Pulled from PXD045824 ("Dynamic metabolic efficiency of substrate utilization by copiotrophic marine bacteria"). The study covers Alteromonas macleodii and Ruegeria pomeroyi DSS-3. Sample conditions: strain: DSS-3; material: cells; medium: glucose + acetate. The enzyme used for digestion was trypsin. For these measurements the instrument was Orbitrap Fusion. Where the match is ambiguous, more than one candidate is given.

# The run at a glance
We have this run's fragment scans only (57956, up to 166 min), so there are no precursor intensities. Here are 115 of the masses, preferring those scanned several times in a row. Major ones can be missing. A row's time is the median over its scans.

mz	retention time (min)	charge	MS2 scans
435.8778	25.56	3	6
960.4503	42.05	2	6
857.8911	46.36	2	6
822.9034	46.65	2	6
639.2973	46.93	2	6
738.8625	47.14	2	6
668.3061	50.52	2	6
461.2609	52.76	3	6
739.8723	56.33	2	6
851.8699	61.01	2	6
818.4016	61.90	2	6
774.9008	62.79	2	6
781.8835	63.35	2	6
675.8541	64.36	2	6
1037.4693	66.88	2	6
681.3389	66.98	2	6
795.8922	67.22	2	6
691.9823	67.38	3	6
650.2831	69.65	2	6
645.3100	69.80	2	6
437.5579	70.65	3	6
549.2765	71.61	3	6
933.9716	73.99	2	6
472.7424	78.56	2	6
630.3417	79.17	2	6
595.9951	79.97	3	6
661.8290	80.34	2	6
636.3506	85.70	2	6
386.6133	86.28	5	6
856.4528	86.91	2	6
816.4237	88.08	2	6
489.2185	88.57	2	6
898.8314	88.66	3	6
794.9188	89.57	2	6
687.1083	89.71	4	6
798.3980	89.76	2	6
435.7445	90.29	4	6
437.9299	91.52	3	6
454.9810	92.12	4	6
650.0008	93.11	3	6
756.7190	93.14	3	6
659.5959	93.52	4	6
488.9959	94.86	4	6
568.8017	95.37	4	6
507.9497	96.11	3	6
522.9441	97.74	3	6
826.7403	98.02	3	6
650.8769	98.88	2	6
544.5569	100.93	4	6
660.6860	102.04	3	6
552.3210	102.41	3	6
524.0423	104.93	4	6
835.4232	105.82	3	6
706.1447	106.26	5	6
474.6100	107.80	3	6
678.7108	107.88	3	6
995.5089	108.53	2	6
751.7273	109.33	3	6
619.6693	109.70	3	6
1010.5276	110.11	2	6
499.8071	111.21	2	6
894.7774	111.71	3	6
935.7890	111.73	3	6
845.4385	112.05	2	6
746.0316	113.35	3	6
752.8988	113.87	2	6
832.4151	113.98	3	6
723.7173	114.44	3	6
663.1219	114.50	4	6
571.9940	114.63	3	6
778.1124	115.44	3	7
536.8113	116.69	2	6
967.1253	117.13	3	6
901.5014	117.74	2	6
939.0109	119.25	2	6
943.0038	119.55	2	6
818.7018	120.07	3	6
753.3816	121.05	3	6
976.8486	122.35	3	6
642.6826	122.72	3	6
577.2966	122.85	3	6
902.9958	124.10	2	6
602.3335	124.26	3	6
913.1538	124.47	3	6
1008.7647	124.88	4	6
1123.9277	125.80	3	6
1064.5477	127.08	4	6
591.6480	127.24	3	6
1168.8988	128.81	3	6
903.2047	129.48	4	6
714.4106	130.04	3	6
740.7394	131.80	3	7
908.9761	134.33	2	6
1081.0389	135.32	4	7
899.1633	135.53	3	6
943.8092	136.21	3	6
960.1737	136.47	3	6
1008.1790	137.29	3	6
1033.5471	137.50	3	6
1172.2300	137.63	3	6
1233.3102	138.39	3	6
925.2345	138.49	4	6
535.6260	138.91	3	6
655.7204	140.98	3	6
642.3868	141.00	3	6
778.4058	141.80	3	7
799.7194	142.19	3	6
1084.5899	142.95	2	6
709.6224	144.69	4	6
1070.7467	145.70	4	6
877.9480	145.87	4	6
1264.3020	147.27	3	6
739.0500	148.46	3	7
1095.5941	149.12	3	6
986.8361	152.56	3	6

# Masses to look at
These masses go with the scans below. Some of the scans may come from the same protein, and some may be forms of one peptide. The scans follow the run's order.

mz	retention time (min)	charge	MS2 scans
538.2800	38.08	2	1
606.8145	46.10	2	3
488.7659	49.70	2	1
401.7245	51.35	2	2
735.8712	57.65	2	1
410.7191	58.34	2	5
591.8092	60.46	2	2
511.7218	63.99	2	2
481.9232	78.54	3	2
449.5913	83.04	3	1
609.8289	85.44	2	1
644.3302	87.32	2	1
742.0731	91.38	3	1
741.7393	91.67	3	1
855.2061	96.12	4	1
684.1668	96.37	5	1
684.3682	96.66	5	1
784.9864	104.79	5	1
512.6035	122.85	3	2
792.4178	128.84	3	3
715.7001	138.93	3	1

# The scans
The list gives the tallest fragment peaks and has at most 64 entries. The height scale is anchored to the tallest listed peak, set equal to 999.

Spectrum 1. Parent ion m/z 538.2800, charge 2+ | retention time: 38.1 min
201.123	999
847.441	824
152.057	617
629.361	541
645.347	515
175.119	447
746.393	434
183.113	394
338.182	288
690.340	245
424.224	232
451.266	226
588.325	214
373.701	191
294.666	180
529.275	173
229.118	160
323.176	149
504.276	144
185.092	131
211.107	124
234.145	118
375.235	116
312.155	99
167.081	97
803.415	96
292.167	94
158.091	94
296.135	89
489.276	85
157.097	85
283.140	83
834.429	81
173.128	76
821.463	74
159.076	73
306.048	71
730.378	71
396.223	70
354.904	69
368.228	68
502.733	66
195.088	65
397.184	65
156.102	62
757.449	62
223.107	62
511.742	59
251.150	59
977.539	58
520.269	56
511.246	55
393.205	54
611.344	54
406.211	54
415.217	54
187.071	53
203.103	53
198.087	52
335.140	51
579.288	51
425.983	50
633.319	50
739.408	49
Fragment annotation: 175.119 -> y1, 338.182 -> y2, 451.266 -> y3, 588.325 -> y4, 294.666 -> y4++, 645.347 -> y5, 323.176 -> y5++, 746.393 -> y6, 373.701 -> y6++, 847.441 -> y7, 424.224 -> y7++, 229.118 -> b2, 158.091 -> y1-NH3, 415.217 -> y7-H2O++, 211.107 -> b2-H2O, 312.155 -> b3-H2O, 201.123 -> a2, 529.275 -> parent-H2O++, 159.076 -> int(TG), 185.092 -> int(TT-H2O), 195.088 -> int(GH), 203.103 -> int(TT), 251.150 -> int(HI), 296.135 -> int(TGH), 397.184 -> int(TTGH)
Putative peptide: EVTTGHIYR, 99%

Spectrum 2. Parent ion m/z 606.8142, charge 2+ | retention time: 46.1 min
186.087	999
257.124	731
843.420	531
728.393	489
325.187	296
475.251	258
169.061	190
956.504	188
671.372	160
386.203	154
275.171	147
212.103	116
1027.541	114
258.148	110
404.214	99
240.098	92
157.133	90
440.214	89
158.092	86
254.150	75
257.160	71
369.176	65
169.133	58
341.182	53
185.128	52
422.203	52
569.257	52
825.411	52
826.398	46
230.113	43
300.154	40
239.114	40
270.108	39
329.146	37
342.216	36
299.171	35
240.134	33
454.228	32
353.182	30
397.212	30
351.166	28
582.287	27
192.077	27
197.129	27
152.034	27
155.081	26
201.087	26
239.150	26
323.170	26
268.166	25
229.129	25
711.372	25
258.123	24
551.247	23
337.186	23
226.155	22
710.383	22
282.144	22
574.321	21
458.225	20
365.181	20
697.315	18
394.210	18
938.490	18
Fragment annotation: 275.171 -> y2, 404.214 -> y3, 475.251 -> y4, 574.321 -> y5, 671.372 -> y6, 728.393 -> y7, 843.420 -> y8, 956.504 -> y9, 1027.541 -> y10, 186.087 -> b2, 257.124 -> b3, 257.160 -> y2-H2O, 258.148 -> y2-NH3, 386.203 -> y3-H2O, 458.225 -> y4-NH3, 710.383 -> y7-H2O, 711.372 -> y7-NH3, 825.411 -> y8-H2O, 826.398 -> y8-NH3, 938.490 -> y9-H2O, 169.061 -> b2-NH3, 239.114 -> b3-H2O, 240.098 -> b3-NH3, 353.182 -> b4-NH3, 158.092 -> a2, 229.129 -> a3, 155.081 -> int(GP), 157.133 -> int(AL-CO), 169.133 -> int(PV-CO), 185.128 -> int(AL), 197.129 -> int(PV), 201.087 -> int(AE), 254.150 -> int(GPV), 268.166 -> int(PVA), 270.108 -> int(DGP), 299.171 -> int(NAL), 300.154 -> int(ALD), 325.187 -> int(GPVA), 329.146 -> int(AEQ), 369.176 -> int(DGPV)
Putative peptide: ANALDGPVAEQK, 99%

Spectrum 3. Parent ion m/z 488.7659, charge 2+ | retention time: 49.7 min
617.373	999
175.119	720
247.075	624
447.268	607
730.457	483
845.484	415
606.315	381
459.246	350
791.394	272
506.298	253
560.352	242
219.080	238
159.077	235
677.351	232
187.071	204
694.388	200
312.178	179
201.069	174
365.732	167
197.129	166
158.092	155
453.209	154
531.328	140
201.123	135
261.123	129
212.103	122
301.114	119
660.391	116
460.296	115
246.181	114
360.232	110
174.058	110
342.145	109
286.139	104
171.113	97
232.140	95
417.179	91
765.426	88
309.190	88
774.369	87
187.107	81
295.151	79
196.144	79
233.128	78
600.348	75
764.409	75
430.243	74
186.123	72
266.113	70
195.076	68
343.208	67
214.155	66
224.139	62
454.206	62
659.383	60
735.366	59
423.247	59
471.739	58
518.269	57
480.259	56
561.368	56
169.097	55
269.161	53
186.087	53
Fragment annotation: 175.119 -> y1, 360.232 -> y3, 447.268 -> y4, 224.139 -> y4++, 560.352 -> y5, 617.373 -> y6, 309.190 -> y6++, 730.457 -> y7, 365.732 -> y7++, 845.484 -> y8, 423.247 -> y8++, 247.075 -> b2, 417.179 -> b4, 158.092 -> y1-NH3, 343.208 -> y3-NH3, 430.243 -> y4-NH3, 600.348 -> y6-NH3, 342.145 -> b3-H2O, 219.080 -> a2, 171.113 -> int(LG), 186.123 -> int(GK), 201.123 -> int(IS), 286.139 -> int(DLG)
Putative peptide: MDLGISGKR, 99%

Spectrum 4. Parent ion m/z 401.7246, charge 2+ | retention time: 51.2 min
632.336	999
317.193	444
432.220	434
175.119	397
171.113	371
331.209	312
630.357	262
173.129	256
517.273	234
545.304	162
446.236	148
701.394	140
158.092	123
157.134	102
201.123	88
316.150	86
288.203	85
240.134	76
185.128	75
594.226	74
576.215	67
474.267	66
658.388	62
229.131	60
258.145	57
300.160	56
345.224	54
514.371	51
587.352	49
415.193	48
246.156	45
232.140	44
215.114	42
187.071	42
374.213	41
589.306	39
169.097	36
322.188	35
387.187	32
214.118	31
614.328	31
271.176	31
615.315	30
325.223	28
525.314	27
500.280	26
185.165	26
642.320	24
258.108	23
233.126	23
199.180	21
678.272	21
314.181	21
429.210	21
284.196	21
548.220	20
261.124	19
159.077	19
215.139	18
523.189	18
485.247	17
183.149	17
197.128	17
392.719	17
Fragment annotation: 175.119 -> y1, 246.156 -> y2, 317.193 -> y3, 432.220 -> y4, 545.304 -> y5, 632.336 -> y6, 171.113 -> b2, 258.145 -> b3, 158.092 -> y1-NH3, 229.131 -> y2-NH3, 415.193 -> y4-NH3, 614.328 -> y6-H2O, 615.315 -> y6-NH3, 240.134 -> b3-H2O, 392.719 -> parent-H2O++, 159.077 -> int(DA-CO), 173.129 -> int(IS-CO), 187.071 -> int(DA), 201.123 -> int(IS), 258.108 -> int(DAA), 316.150 -> int(SLD), 387.187 -> int(SLDA)
Putative peptide: GISLDAAR, 99%
Probably co-isolated: VALADVGR/2 at m/z 400.73, with 232.140 -> y2, 284.196 -> b3, 331.209 -> y3, 446.236 -> y4, 517.273 -> y5, 630.357 -> y6, 701.394 -> y7

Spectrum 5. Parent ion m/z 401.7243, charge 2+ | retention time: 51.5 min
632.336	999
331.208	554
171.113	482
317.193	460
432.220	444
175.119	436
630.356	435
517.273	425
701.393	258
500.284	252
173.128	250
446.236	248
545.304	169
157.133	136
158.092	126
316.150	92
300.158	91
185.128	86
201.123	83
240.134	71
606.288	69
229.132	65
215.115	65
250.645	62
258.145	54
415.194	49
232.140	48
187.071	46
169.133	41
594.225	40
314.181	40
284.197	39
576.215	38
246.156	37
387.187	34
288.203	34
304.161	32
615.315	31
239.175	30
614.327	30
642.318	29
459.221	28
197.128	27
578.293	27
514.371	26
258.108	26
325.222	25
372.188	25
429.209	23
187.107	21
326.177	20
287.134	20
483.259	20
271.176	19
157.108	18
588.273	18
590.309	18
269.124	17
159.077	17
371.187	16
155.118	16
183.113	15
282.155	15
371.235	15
Same precursor as scan 4 and at about the same time. The peaks in common include that scan's b2, b3, y1, y2, y3, y4, y5 and y6.
Fragment annotation: 175.119 -> y1, 246.156 -> y2, 317.193 -> y3, 432.220 -> y4, 545.304 -> y5, 632.336 -> y6, 171.113 -> b2, 258.145 -> b3, 157.108 -> y1-H2O, 158.092 -> y1-NH3, 229.132 -> y2-NH3, 415.194 -> y4-NH3, 614.327 -> y6-H2O, 615.315 -> y6-NH3, 240.134 -> b3-H2O, 159.077 -> int(DA-CO), 173.128 -> int(IS-CO), 183.113 -> int(IS-H2O), 187.071 -> int(DA), 201.123 -> int(IS), 258.108 -> int(DAA), 300.158 -> int(LDA), 316.150 -> int(SLD), 387.187 -> int(SLDA)
Putative peptide: GISLDAAR, 99%
Probably co-isolated: VALADVGR/2 at m/z 400.73, with 232.140 -> y2, 284.197 -> b3, 331.208 -> y3, 446.236 -> y4, 517.273 -> y5, 630.356 -> y6, 701.393 -> y7

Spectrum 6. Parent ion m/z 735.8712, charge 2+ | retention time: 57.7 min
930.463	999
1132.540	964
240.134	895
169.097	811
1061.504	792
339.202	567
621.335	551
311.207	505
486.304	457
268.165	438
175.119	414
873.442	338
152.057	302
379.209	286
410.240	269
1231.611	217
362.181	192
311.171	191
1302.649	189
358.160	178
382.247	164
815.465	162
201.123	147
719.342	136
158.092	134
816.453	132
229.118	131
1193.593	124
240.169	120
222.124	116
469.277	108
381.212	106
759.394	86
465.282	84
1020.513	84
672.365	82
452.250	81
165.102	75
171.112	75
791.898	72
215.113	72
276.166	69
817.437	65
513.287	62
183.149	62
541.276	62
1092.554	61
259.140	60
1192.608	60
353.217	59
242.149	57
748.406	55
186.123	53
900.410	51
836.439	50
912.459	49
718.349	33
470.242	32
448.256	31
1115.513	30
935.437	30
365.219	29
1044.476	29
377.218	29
Fragment annotation: 175.119 -> y1, 276.166 -> y2, 486.304 -> y4, 672.365 -> y6, 759.394 -> y7, 873.442 -> y9, 930.463 -> y10, 1061.504 -> y11, 1132.540 -> y12, 1231.611 -> y13, 1302.649 -> y14, 169.097 -> b2, 240.134 -> b3, 339.202 -> b4, 410.240 -> b5, 541.276 -> b6, 158.092 -> y1-NH3, 259.140 -> y2-NH3, 469.277 -> y4-NH3, 912.459 -> y10-H2O, 1044.476 -> y11-NH3, 1115.513 -> y12-NH3, 222.124 -> b3-H2O, 311.207 -> a4, 382.247 -> a5, 513.287 -> a6, 171.112 -> int(AV), 242.149 -> int(AVA), 268.165 -> int(PAV), 470.242 -> int(PAVAM)
Putative peptide: APAVAMGGGSGEPITR, 99%

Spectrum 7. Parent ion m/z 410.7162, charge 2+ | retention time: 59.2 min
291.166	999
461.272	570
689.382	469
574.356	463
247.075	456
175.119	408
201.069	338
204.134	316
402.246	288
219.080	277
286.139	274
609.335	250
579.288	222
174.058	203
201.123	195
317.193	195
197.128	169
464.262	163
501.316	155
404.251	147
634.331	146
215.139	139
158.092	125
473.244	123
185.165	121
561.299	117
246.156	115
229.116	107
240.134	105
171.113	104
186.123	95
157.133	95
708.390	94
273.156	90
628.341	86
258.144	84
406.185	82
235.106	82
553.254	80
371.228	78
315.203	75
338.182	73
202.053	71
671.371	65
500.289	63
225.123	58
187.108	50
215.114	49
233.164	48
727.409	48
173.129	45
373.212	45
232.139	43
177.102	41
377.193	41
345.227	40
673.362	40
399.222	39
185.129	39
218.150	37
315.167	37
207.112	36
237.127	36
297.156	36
Against scan 3, the neutral mass is about 156.10 Da lighter. Recurring here: scan 3's b2. Shifted by that mass: that scan's y3 to 204.134 (y2 here), y4 to 291.166 (y3 here), y5 to 404.251 (y4 here), y6 to 461.272 (y5 here), y7 to 574.356 (y6 here).
Fragment annotation: 204.134 -> y2, 291.166 -> y3, 404.251 -> y4, 461.272 -> y5, 574.356 -> y6, 689.382 -> y7, 247.075 -> b2, 186.123 -> y2-H2O, 187.108 -> y2-NH3, 273.156 -> y3-H2O, 671.371 -> y7-H2O, 219.080 -> a2, 240.134 -> int(GIS-H2O), 258.144 -> int(GIS), 286.139 -> int(DLG), 315.167 -> int(GISG), 371.228 -> int(LGIS), 399.222 -> int(DLGI)
Putative peptide: MDLGISGK, 99%

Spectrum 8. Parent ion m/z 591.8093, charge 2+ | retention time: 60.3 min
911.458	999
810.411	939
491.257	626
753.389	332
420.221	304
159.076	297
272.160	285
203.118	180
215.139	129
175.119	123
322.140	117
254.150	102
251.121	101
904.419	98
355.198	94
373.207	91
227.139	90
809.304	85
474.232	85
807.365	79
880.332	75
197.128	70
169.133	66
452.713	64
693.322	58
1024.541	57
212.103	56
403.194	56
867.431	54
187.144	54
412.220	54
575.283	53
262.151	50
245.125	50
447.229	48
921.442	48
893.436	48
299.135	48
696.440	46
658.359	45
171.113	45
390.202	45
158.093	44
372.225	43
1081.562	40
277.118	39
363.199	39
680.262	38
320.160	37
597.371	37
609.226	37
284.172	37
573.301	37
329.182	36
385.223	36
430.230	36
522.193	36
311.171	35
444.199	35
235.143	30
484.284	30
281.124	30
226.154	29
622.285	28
Fragment annotation: 175.119 -> y1, 262.151 -> y2, 363.199 -> y3, 420.221 -> y4, 491.257 -> y5, 753.389 -> y7, 810.411 -> y8, 911.458 -> y9, 1024.541 -> y10, 1081.562 -> y11, 159.076 -> b2, 272.160 -> b3, 373.207 -> b4, 430.230 -> b5, 158.093 -> y1-NH3, 245.125 -> y2-NH3, 403.194 -> y4-NH3, 474.232 -> y5-NH3, 573.301 -> y6-NH3, 447.229 -> y9-H2O++, 254.150 -> b3-H2O, 355.198 -> b4-H2O, 412.220 -> b5-H2O, 575.283 -> b6-H2O, 171.113 -> int(GL), 187.144 -> int(LT-CO), 197.128 -> int(LT-H2O), 215.139 -> int(LT), 320.160 -> int(GYV), 322.140 -> int(TGY), 329.182 -> int(GLTG)
Putative peptide: TGLTGYVAGTSR, 99%

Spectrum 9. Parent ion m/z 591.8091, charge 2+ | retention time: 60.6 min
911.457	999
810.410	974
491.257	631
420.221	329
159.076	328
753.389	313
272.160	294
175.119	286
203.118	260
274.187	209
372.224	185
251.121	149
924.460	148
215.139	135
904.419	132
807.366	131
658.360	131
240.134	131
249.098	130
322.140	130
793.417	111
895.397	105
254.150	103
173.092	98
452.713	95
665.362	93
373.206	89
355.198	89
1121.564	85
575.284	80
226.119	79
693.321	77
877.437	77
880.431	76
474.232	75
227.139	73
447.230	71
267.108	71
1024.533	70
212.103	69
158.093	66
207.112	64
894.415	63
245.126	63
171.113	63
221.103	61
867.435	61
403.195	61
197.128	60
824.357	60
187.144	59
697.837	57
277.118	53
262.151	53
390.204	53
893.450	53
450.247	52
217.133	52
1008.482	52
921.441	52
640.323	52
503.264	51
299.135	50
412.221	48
Same precursor as scan 8 and at about the same time. Shared peaks include scan 8's y1, y2, y4, y5, y7, y8, y9 and y10.
Fragment annotation: 175.119 -> y1, 262.151 -> y2, 420.221 -> y4, 491.257 -> y5, 753.389 -> y7, 810.410 -> y8, 911.457 -> y9, 1024.533 -> y10, 159.076 -> b2, 272.160 -> b3, 373.206 -> b4, 158.093 -> y1-NH3, 245.126 -> y2-NH3, 403.195 -> y4-NH3, 474.232 -> y5-NH3, 893.450 -> y9-H2O, 447.230 -> y9-H2O++, 254.150 -> b3-H2O, 355.198 -> b4-H2O, 412.221 -> b5-H2O, 575.284 -> b6-H2O, 171.113 -> int(GL), 187.144 -> int(LT-CO), 197.128 -> int(LT-H2O), 215.139 -> int(LT), 322.140 -> int(TGY)
Putative peptide: TGLTGYVAGTSR, 99%

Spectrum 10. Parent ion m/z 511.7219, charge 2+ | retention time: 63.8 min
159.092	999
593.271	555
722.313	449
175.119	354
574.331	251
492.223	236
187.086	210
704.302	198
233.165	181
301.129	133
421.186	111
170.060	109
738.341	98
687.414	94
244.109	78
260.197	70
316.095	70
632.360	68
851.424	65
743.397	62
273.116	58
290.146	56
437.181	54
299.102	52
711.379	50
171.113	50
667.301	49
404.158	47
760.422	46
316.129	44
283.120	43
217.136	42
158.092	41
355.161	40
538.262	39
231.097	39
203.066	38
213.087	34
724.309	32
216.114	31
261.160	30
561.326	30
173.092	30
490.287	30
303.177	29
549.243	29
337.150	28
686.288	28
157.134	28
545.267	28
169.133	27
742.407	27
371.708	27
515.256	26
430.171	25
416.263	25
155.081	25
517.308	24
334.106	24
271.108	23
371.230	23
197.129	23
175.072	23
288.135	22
Fragment annotation: 175.119 -> y1, 290.146 -> y2, 421.186 -> y3, 492.223 -> y4, 593.271 -> y5, 722.313 -> y6, 301.129 -> b3, 430.171 -> b4, 158.092 -> y1-NH3, 273.116 -> y2-NH3, 404.158 -> y3-NH3, 288.135 -> y5-H2O++, 704.302 -> y6-H2O, 283.120 -> b3-H2O, 155.081 -> int(TA-H2O), 173.092 -> int(TA), 213.087 -> int(ET-H2O), 216.114 -> int(GW-CO), 231.097 -> int(ET), 244.109 -> int(GW), 316.129 -> int(WE), 159.092 -> Imm-W
Putative peptide: GGWETAMDR, 99%
Probably co-isolated: FLQAATEIK/2 at m/z 510.79, with 260.197 -> y2, 261.160 -> b2, 490.287 -> y4, 561.326 -> y5, 632.360 -> y6, 760.422 -> y7

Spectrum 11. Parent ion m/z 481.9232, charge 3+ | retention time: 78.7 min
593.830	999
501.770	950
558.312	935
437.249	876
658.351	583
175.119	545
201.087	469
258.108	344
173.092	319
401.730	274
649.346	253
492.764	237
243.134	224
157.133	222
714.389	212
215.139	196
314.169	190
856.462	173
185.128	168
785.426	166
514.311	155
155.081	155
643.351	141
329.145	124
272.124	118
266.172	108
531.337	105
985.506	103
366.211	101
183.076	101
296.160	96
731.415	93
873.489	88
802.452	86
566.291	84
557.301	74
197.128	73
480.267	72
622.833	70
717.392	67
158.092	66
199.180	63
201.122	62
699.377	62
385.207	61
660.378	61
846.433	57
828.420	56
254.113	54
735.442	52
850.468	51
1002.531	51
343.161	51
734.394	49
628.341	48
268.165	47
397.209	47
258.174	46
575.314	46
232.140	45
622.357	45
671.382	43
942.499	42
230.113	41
Fragment annotation: 175.119 -> y1, 531.337 -> y4, 266.172 -> y4++, 660.378 -> y5, 731.415 -> y6, 366.211 -> y6++, 802.452 -> y7, 401.730 -> y7++, 873.489 -> y8, 437.249 -> y8++, 1002.531 -> y9, 501.770 -> y9++, 558.312 -> y10++, 593.830 -> y11++, 658.351 -> y12++, 258.108 -> b3, 329.145 -> b4, 158.092 -> y1-NH3, 514.311 -> y4-NH3, 643.351 -> y5-NH3, 714.389 -> y6-NH3, 785.426 -> y7-NH3, 856.462 -> y8-NH3, 985.506 -> y9-NH3, 492.764 -> y9-H2O++, 649.346 -> y12-H2O++, 230.113 -> a3, 157.133 -> int(AL-CO), 173.092 -> int(AE-CO), 183.076 -> int(AE-H2O), 185.128 -> int(AL), 201.087 -> int(AE), 201.122 -> int(SI), 215.139 -> int(LE-CO), 243.134 -> int(LE), 254.113 -> int(AEA-H2O), 272.124 -> int(AEA), 296.160 -> int(EAL-H2O), 314.169 -> int(EAL), 343.161 -> int(EAAA), 385.207 -> int(AEAL)
Putative peptide: GAEALEAAAESIRR, 99%

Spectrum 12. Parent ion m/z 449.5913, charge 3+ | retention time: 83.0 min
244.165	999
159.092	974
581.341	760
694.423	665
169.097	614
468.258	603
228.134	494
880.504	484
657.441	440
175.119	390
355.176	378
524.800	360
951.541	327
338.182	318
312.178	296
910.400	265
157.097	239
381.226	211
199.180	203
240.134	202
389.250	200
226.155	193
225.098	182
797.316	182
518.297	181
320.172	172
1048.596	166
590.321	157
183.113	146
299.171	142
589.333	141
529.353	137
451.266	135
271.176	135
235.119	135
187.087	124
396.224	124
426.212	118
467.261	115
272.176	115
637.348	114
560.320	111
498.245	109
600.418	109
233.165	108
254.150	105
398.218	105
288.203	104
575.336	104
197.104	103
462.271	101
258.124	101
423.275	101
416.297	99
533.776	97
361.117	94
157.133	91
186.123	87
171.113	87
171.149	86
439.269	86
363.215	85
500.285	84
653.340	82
Fragment annotation: 244.165 -> y2, 381.226 -> y3, 468.258 -> y4, 581.341 -> y5, 694.423 -> y6, 880.504 -> y7, 951.541 -> y8, 1048.596 -> y9, 524.800 -> y9++, 560.320 -> y10++, 228.134 -> b3, 299.171 -> b4, 396.224 -> b5, 467.261 -> b6, 653.340 -> b7, 226.155 -> y2-H2O, 363.215 -> y3-H2O, 271.176 -> a4, 439.269 -> a6, 157.097 -> int(GV), 169.097 -> int(AP), 171.113 -> int(VA), 197.104 -> int(SH-CO), 225.098 -> int(SH), 235.119 -> int(HP), 240.134 -> int(APA), 258.124 -> int(AW), 320.172 -> int(LSH-H2O), 338.182 -> int(LSH), 355.176 -> int(PAW), 426.212 -> int(APAW), 451.266 -> int(LLSH), 500.285 -> int(WLLS), 159.092 -> Imm-W
Putative peptide: AGVAPAWLLSHPK, 99%

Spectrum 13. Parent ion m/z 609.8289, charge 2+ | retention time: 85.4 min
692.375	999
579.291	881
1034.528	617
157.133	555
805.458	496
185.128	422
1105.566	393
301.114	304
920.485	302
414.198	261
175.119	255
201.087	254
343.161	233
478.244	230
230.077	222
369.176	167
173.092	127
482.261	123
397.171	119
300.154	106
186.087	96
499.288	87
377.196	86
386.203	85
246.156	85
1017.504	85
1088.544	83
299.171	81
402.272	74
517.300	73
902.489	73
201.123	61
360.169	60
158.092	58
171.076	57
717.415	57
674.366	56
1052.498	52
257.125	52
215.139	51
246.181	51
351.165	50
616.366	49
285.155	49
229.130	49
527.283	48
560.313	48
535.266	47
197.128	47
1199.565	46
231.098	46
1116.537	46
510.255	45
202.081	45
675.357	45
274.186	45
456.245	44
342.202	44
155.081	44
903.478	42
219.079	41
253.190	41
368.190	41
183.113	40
Fragment annotation: 175.119 -> y1, 246.156 -> y2, 377.196 -> y3, 478.244 -> y4, 579.291 -> y5, 692.375 -> y6, 805.458 -> y7, 920.485 -> y8, 1034.528 -> y9, 1105.566 -> y10, 185.128 -> b2, 299.171 -> b3, 414.198 -> b4, 527.283 -> b5, 158.092 -> y1-NH3, 229.130 -> y2-NH3, 360.169 -> y3-NH3, 674.366 -> y6-H2O, 1017.504 -> y9-NH3, 1088.544 -> y10-NH3, 397.171 -> b4-NH3, 510.255 -> b5-NH3, 157.133 -> a2, 386.203 -> a4, 499.288 -> a5, 186.087 -> int(AN), 197.128 -> int(LT-H2O), 202.081 -> int(ND-CO), 215.139 -> int(LT), 230.077 -> int(ND), 301.114 -> int(AND), 342.202 -> int(DLL), 343.161 -> int(NDL), 456.245 -> int(NDLL)
Putative peptide: IANDLLTTMAR, 99%
Probably co-isolated: AEVIGNLTEGQTVDGVVK/3 at m/z 610.33, with 201.087 -> b2, 246.181 -> y2, 300.154 -> b3, 402.272 -> y4, 517.300 -> y5, 616.366 -> y6, 717.415 -> y7, 902.489 -> y9

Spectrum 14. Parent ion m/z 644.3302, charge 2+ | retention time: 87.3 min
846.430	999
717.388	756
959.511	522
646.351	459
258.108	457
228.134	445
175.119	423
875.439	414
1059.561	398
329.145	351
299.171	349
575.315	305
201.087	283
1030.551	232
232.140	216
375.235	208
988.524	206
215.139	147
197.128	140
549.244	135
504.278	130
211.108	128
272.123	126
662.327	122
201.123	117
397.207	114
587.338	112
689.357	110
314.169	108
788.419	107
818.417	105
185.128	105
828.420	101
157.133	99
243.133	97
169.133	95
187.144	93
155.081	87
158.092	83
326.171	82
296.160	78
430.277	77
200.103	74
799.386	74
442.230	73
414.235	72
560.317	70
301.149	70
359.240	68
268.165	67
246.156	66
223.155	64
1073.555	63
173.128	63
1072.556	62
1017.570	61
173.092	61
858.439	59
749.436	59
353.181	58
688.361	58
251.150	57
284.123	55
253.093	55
Against scan 11, this peptide measures about 156.10 Da lighter. Recurring here: scan 11's b3, b4 and y1. Moved by the same mass: that scan's y4 to 375.235 (y3 here), y5 to 504.278 (y4 here), y6 to 575.315 (y5 here), y7 to 646.351 (y6 here), y8 to 717.388 (y7 here).
Fragment annotation: 175.119 -> y1, 375.235 -> y3, 504.278 -> y4, 575.315 -> y5, 646.351 -> y6, 717.388 -> y7, 846.430 -> y8, 959.511 -> y9, 1030.551 -> y10, 258.108 -> b3, 329.145 -> b4, 442.230 -> b5, 158.092 -> y1-NH3, 828.420 -> y8-H2O, 301.149 -> a4, 414.235 -> a5, 157.133 -> int(AL-CO), 173.092 -> int(AE-CO), 173.128 -> int(SI-CO), 185.128 -> int(AL), 201.087 -> int(AE), 201.123 -> int(SI), 215.139 -> int(LE-CO), 243.133 -> int(LE), 272.123 -> int(AEA), 296.160 -> int(EAL-H2O), 314.169 -> int(EAL)
Putative peptide: GAEALEAAAESIR, 99%
Probably co-isolated: VQALGGAMEAALR/2 at m/z 643.85, with 228.134 -> b2, 299.171 -> b3, 359.240 -> y3, 430.277 -> y4, 818.417 -> y8, 875.439 -> y9, 988.524 -> y10, 1059.561 -> y11

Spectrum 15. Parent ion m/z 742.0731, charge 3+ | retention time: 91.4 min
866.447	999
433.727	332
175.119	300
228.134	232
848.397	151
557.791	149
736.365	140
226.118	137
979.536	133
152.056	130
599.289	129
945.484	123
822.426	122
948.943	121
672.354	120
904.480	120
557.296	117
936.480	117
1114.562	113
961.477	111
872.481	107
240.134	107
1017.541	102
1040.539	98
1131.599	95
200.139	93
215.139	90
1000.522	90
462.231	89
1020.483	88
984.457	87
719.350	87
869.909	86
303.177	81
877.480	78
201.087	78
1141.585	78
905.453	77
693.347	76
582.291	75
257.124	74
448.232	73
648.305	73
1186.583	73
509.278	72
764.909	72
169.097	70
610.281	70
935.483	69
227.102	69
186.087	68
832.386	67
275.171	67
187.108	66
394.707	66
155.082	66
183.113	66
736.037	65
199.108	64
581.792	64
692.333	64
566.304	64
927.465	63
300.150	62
Fragment annotation: 175.119 -> y1, 462.231 -> y4, 599.289 -> y5, 300.150 -> y5++, 866.447 -> y8, 433.727 -> y8++, 979.536 -> y9, 228.134 -> b2, 1017.541 -> b10, 509.278 -> b10++, 1131.599 -> b11, 566.304 -> b11++, 1000.522 -> b10-NH3, 1114.562 -> b11-NH3, 557.296 -> b11-H2O++, 557.791 -> b11-NH3++, 872.481 -> b17-H2O++, 200.139 -> a2, 155.082 -> int(PG), 169.097 -> int(AP), 215.139 -> int(TI)
Putative peptide: QVAPHGVTINNLLPGIHATDR via the M+1 peak, 90%

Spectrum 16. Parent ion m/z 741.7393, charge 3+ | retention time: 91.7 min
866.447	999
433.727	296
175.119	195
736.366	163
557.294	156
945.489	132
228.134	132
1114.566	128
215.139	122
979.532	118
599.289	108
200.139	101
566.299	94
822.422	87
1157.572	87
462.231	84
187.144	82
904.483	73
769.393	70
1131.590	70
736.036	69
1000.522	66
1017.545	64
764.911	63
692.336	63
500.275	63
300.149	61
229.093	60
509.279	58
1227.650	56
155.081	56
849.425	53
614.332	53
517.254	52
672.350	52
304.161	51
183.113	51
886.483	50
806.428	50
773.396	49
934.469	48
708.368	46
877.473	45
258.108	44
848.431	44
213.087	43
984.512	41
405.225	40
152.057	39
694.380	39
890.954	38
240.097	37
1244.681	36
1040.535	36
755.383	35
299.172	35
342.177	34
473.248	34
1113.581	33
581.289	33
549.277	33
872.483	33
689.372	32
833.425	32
Fragment annotation: 175.119 -> y1, 462.231 -> y4, 599.289 -> y5, 300.149 -> y5++, 769.393 -> y7, 866.447 -> y8, 433.727 -> y8++, 979.532 -> y9, 228.134 -> b2, 299.172 -> b3, 689.372 -> b7, 1017.545 -> b10, 509.279 -> b10++, 1131.590 -> b11, 566.299 -> b11++, 1244.681 -> b12, 848.431 -> y8-H2O, 849.425 -> y8-NH3, 672.350 -> b7-NH3, 773.396 -> b8-NH3, 886.483 -> b9-NH3, 1000.522 -> b10-NH3, 500.275 -> b10-H2O++, 1113.581 -> b11-H2O, 1114.566 -> b11-NH3, 557.294 -> b11-H2O++, 1227.650 -> b12-NH3, 614.332 -> b12-NH3++, 872.483 -> b17-H2O++, 200.139 -> a2, 155.081 -> int(PG), 187.144 -> int(TI-CO), 215.139 -> int(TI), 229.093 -> int(NN), 342.177 -> int(INN), 405.225 -> int(VAPH)
Putative peptide: QVAPHGVTINNLLPGIHATDR, 99%

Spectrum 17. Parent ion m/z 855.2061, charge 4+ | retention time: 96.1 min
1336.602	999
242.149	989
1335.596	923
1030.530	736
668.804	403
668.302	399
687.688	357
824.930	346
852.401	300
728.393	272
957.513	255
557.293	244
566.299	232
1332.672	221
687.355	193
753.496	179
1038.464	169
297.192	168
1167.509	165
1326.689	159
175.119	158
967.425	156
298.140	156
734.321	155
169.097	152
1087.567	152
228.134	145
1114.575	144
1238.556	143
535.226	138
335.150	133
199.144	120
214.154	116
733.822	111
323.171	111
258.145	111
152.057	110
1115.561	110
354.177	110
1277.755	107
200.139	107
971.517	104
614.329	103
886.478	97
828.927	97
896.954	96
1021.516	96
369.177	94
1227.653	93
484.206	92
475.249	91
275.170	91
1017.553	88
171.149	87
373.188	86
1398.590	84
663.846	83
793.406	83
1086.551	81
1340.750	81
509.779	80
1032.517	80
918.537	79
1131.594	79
Fragment annotation: 275.170 -> y2, 475.249 -> y4, 728.393 -> y7, 896.954 -> y17++, 1030.530 -> y20++, 687.355 -> y20+++, 228.134 -> b2, 1017.553 -> b10, 1131.594 -> b11, 566.299 -> b11++, 258.145 -> y2-NH3, 557.293 -> y5-NH3, 1021.516 -> y20-H2O++, 886.478 -> b9-NH3, 1114.575 -> b11-NH3, 1227.653 -> b12-NH3, 614.329 -> b12-NH3++, 1340.750 -> b13-NH3, 200.139 -> a2, 369.177 -> int(DGPV), 687.688 -> y20+++ 13C
Putative peptide: QVAPHGVTINNLLPGIHATDRANALDGPVAEQK via the M+1 peak, 90%

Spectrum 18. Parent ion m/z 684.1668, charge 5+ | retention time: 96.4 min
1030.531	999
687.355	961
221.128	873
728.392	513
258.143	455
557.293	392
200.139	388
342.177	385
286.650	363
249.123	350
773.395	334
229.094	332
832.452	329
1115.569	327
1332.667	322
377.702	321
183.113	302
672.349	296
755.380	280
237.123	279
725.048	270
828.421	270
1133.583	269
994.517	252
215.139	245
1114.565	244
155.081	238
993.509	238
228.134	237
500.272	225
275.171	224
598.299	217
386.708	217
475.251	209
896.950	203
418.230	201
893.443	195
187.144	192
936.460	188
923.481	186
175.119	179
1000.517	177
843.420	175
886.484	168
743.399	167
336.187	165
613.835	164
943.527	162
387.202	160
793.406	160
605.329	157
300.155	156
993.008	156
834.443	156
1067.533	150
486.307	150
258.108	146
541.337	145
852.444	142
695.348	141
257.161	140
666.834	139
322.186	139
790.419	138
Against scan 16, the neutral mass is about 1193.60 Da heavier. Recurring here: that scan's b2. Moved by the same mass, divided by the ion's charge: that scan's y5++ to 896.950 (y17++ here), y8++ to 1030.531 (y20++ here).
Fragment annotation: 275.171 -> y2, 475.251 -> y4, 336.187 -> y6++, 728.392 -> y7, 843.420 -> y8, 828.421 -> y16++, 896.950 -> y17++, 598.299 -> y17+++, 1030.531 -> y20++, 687.355 -> y20+++, 725.048 -> y21+++, 228.134 -> b2, 790.419 -> b8, 257.161 -> y2-H2O, 258.143 -> y2-NH3, 557.293 -> y5-NH3, 286.650 -> b6-H2O++, 672.349 -> b7-NH3, 773.395 -> b8-NH3, 386.708 -> b8-H2O++, 387.202 -> b8-NH3++, 886.484 -> b9-NH3, 1000.517 -> b10-NH3, 500.272 -> b10-H2O++, 1114.565 -> b11-NH3, 613.835 -> b12-H2O++, 200.139 -> a2, 155.081 -> int(PG), 187.144 -> int(TI-CO), 215.139 -> int(TI), 229.094 -> int(NN), 258.108 -> int(EQ), 300.155 -> int(ALD), 322.186 -> int(IHA), 342.177 -> int(INN), 1115.569 -> b11-NH3 13C
Putative peptide: QVAPHGVTINNLLPGIHATDRANALDGPVAEQK, 90%

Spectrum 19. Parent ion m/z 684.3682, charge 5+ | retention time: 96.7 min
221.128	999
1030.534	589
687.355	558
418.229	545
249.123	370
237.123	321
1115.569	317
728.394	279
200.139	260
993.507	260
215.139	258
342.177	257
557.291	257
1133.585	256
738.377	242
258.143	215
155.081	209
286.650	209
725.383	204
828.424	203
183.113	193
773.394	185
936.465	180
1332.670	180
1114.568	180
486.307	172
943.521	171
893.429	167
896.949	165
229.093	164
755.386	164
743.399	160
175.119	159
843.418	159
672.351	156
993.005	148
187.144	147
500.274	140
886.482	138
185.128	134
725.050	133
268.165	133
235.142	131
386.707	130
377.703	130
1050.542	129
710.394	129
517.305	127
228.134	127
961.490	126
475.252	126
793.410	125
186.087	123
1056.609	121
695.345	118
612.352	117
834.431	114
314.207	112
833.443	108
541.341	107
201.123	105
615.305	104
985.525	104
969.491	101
Fragment annotation: 475.252 -> y4, 728.394 -> y7, 843.418 -> y8, 828.424 -> y16++, 896.949 -> y17++, 1030.534 -> y20++, 687.355 -> y20+++, 725.050 -> y21+++, 228.134 -> b2, 258.143 -> y2-NH3, 557.291 -> y5-NH3, 286.650 -> b6-H2O++, 672.351 -> b7-NH3, 773.394 -> b8-NH3, 386.707 -> b8-H2O++, 886.482 -> b9-NH3, 500.274 -> b10-H2O++, 1114.568 -> b11-NH3, 200.139 -> a2, 268.165 -> int(VAP), 314.207 -> int(VTI), 342.177 -> int(INN), 725.383 -> y21+++ 13C, 1115.569 -> b11-NH3 13C
Putative peptide: QVAPHGVTINNLLPGIHATDRANALDGPVAEQK via the M+1 peak, 85%; else another sequence or form, 15%

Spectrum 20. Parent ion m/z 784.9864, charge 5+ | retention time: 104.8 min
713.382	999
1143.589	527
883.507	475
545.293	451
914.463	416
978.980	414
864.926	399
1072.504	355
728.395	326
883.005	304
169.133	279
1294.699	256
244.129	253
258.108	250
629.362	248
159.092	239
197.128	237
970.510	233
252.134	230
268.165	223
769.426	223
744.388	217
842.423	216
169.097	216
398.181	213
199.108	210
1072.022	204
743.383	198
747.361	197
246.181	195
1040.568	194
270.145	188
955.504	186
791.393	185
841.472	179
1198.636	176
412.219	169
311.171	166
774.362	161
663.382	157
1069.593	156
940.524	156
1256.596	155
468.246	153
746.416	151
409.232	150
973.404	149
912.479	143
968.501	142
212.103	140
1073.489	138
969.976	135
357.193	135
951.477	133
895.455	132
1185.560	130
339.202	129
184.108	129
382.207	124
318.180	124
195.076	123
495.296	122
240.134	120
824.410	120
Fragment annotation: none
Putative peptide: unassigned

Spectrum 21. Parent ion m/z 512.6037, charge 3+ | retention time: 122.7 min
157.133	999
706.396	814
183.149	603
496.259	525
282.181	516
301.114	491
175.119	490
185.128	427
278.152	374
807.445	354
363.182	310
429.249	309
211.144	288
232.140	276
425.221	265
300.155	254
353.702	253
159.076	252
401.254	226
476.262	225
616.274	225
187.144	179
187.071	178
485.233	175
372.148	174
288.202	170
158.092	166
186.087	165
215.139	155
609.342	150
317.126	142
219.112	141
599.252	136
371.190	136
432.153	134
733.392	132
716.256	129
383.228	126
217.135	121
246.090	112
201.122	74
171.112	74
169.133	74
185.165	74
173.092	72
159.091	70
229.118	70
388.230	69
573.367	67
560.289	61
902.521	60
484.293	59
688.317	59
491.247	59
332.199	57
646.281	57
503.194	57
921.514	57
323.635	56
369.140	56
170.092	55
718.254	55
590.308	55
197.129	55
Fragment annotation: 278.152 -> y2, 425.221 -> y3, 496.259 -> y4, 609.342 -> y5, 706.396 -> y6, 353.702 -> y6++, 807.445 -> y7, 185.128 -> b2, 300.155 -> b3, 371.190 -> b4, 485.233 -> b5, 616.274 -> b6, 902.521 -> y8-H2O, 599.252 -> b6-NH3, 157.133 -> a2, 158.092 -> int(AN-CO), 159.076 -> int(DA-CO), 183.149 -> int(PI-CO), 186.087 -> int(AN), 187.071 -> int(DA), 187.144 -> int(LT-CO), 197.129 -> int(LT-H2O), 201.122 -> int(LD-CO), 211.144 -> int(PI), 215.139 -> int(LT), 219.112 -> int(AF), 229.118 -> int(LD), 246.090 -> int(NM), 282.181 -> int(PIA), 301.114 -> int(DAN), 317.126 -> int(ANM), 332.199 -> int(IAF), 383.228 -> int(TPIA), 429.249 -> int(PIAF), 432.153 -> int(DANM), 560.289 -> int(PIAFM)
Putative peptide: ALDANMLTPIAFMK, 99%

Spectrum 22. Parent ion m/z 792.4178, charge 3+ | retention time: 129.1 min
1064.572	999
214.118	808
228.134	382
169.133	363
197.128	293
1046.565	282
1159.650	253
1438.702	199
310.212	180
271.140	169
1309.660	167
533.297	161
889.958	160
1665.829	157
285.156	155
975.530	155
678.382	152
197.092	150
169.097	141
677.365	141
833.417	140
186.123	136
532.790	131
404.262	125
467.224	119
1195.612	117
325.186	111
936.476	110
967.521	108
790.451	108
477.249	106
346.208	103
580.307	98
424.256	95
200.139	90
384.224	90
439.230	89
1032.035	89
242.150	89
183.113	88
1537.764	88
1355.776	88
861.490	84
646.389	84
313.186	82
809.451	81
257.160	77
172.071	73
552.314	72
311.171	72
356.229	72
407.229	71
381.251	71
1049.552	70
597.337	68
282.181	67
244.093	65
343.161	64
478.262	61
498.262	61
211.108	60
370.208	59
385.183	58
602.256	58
Fragment annotation: none
Putative peptide: unidentified
Seems to contain ions of: LNPVLANALSLMAQK/2 at m/z 791.95, with 228.134 -> b2, 325.186 -> b3, 346.208 -> y3, 424.256 -> b4, 477.249 -> y4, 677.365 -> y6, 790.451 -> y7, 861.490 -> y8, 975.530 -> y9, 1046.565 -> y10, 1159.650 -> y11, 1355.776 -> y13

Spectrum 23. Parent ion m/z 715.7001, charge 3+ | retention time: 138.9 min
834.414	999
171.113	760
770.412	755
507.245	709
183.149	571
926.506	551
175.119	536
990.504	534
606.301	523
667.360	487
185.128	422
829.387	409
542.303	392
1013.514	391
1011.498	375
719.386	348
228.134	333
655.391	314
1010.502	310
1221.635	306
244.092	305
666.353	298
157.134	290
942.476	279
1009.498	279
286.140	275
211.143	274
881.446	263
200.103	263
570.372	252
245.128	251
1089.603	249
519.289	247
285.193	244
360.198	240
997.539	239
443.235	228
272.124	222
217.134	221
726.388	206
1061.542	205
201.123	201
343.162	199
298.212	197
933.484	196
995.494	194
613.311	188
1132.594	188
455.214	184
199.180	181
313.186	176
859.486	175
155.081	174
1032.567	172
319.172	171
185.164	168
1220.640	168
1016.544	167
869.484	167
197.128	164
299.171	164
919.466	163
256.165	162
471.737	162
Fragment annotation: 175.119 -> y1, 360.198 -> y3, 606.301 -> y5, 719.386 -> y6, 834.414 -> y7, 933.484 -> y8, 990.504 -> y9, 1061.542 -> y10, 171.113 -> b2, 228.134 -> b3, 829.387 -> b9, 942.476 -> b10, 1013.514 -> b11, 443.235 -> y4-CH4SO, 542.303 -> y5-CH4SO, 655.391 -> y6-CH4SO, 770.412 -> y7-CH4SO, 869.484 -> y8-CH4SO, 926.506 -> y9-CH4SO, 997.539 -> y10-CH4SO, 995.494 -> b11-H2O, 200.103 -> int(AAG), 256.165 -> int(ALA), 272.124 -> int(AEA), 299.171 -> int(AAGV), 343.162 -> int(AGVD)
Putative peptide: GLGLGC[+57.0215]AEALAAAGVDLVM[+15.9949]NAR, 99%

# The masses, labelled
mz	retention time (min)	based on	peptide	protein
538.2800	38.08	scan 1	EVTTGHIYR	TRAP transporter, DctM subunit, putative (Q5LQC1)
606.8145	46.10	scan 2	ANALDGPVAEQK	Oxidoreductase, short chain dehydrogenase/reductase family (Q5LQ04)
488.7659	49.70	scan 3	MDLGISGKR	Oxidoreductase, short chain dehydrogenase/reductase family (Q5LQ04)
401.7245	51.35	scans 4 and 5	GISLDAAR	Oxidoreductase, short chain dehydrogenase/reductase family (Q5LQ04)
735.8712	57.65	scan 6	APAVAMGGGSGEPITR	TRAP transporter, DctM subunit, putative (Q5LQC1)
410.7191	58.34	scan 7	MDLGISGK	Oxidoreductase, short chain dehydrogenase/reductase family (Q5LQ04)
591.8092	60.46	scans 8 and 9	TGLTGYVAGTSR	Oxidoreductase, short chain dehydrogenase/reductase family (Q5LQ04)
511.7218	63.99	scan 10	GGWETAMDR	TRAP transporter, DctM subunit, putative (Q5LQC1)
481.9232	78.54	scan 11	GAEALEAAAESIRR	Oxidoreductase, short chain dehydrogenase/reductase family (Q5LQ04)
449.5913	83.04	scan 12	AGVAPAWLLSHPK	Peptidase, M48 family (Q5LQH3)
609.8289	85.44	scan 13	IANDLLTTMAR	TRAP transporter, DctM subunit, putative (Q5LQC1)
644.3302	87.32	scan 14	GAEALEAAAESIR	Oxidoreductase, short chain dehydrogenase/reductase family (Q5LQ04)
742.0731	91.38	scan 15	QVAPHGVTINNLLPGIHATDR via the M+1 peak	Oxidoreductase, short chain dehydrogenase/reductase family (Q5LQ04)
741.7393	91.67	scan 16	QVAPHGVTINNLLPGIHATDR	Oxidoreductase, short chain dehydrogenase/reductase family (Q5LQ04)
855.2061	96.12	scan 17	QVAPHGVTINNLLPGIHATDRANALDGPVAEQK via the M+1 peak	Oxidoreductase, short chain dehydrogenase/reductase family (Q5LQ04)
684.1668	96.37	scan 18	QVAPHGVTINNLLPGIHATDRANALDGPVAEQK	Oxidoreductase, short chain dehydrogenase/reductase family (Q5LQ04)
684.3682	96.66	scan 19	QVAPHGVTINNLLPGIHATDRANALDGPVAEQK via the M+1 peak	Oxidoreductase, short chain dehydrogenase/reductase family (Q5LQ04)
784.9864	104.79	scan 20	not assigned	-
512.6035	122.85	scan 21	ALDANMLTPIAFMK	Oxidoreductase, short chain dehydrogenase/reductase family (Q5LQ04)
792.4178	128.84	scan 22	not assigned	-
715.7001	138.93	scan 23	GLGLGC[+57.0215]AEALAAAGVDLVM[+15.9949]NAR	Oxidoreductase, short chain dehydrogenase/reductase family (Q5LQ04)

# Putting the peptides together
- Scans 1, 6, 10 and 13: 4 peptides of TRAP transporter, DctM subunit, putative (SPO2571, Q5LQC1). These scans cover residues 96-104, 144-154, 298-313 and 744-752 of its 784 residues.
- Scans 2, 3, 4, 5, 7, 8, 9, 11, 14, 15, 16, 17, 18, 19, 21 and 23: 11 peptides of Oxidoreductase, short chain dehydrogenase/reductase family (SPO2692, Q5LQ04). These scans cover residues 1-9, 18-53, 108-121 and 158-210 of its 259 residues.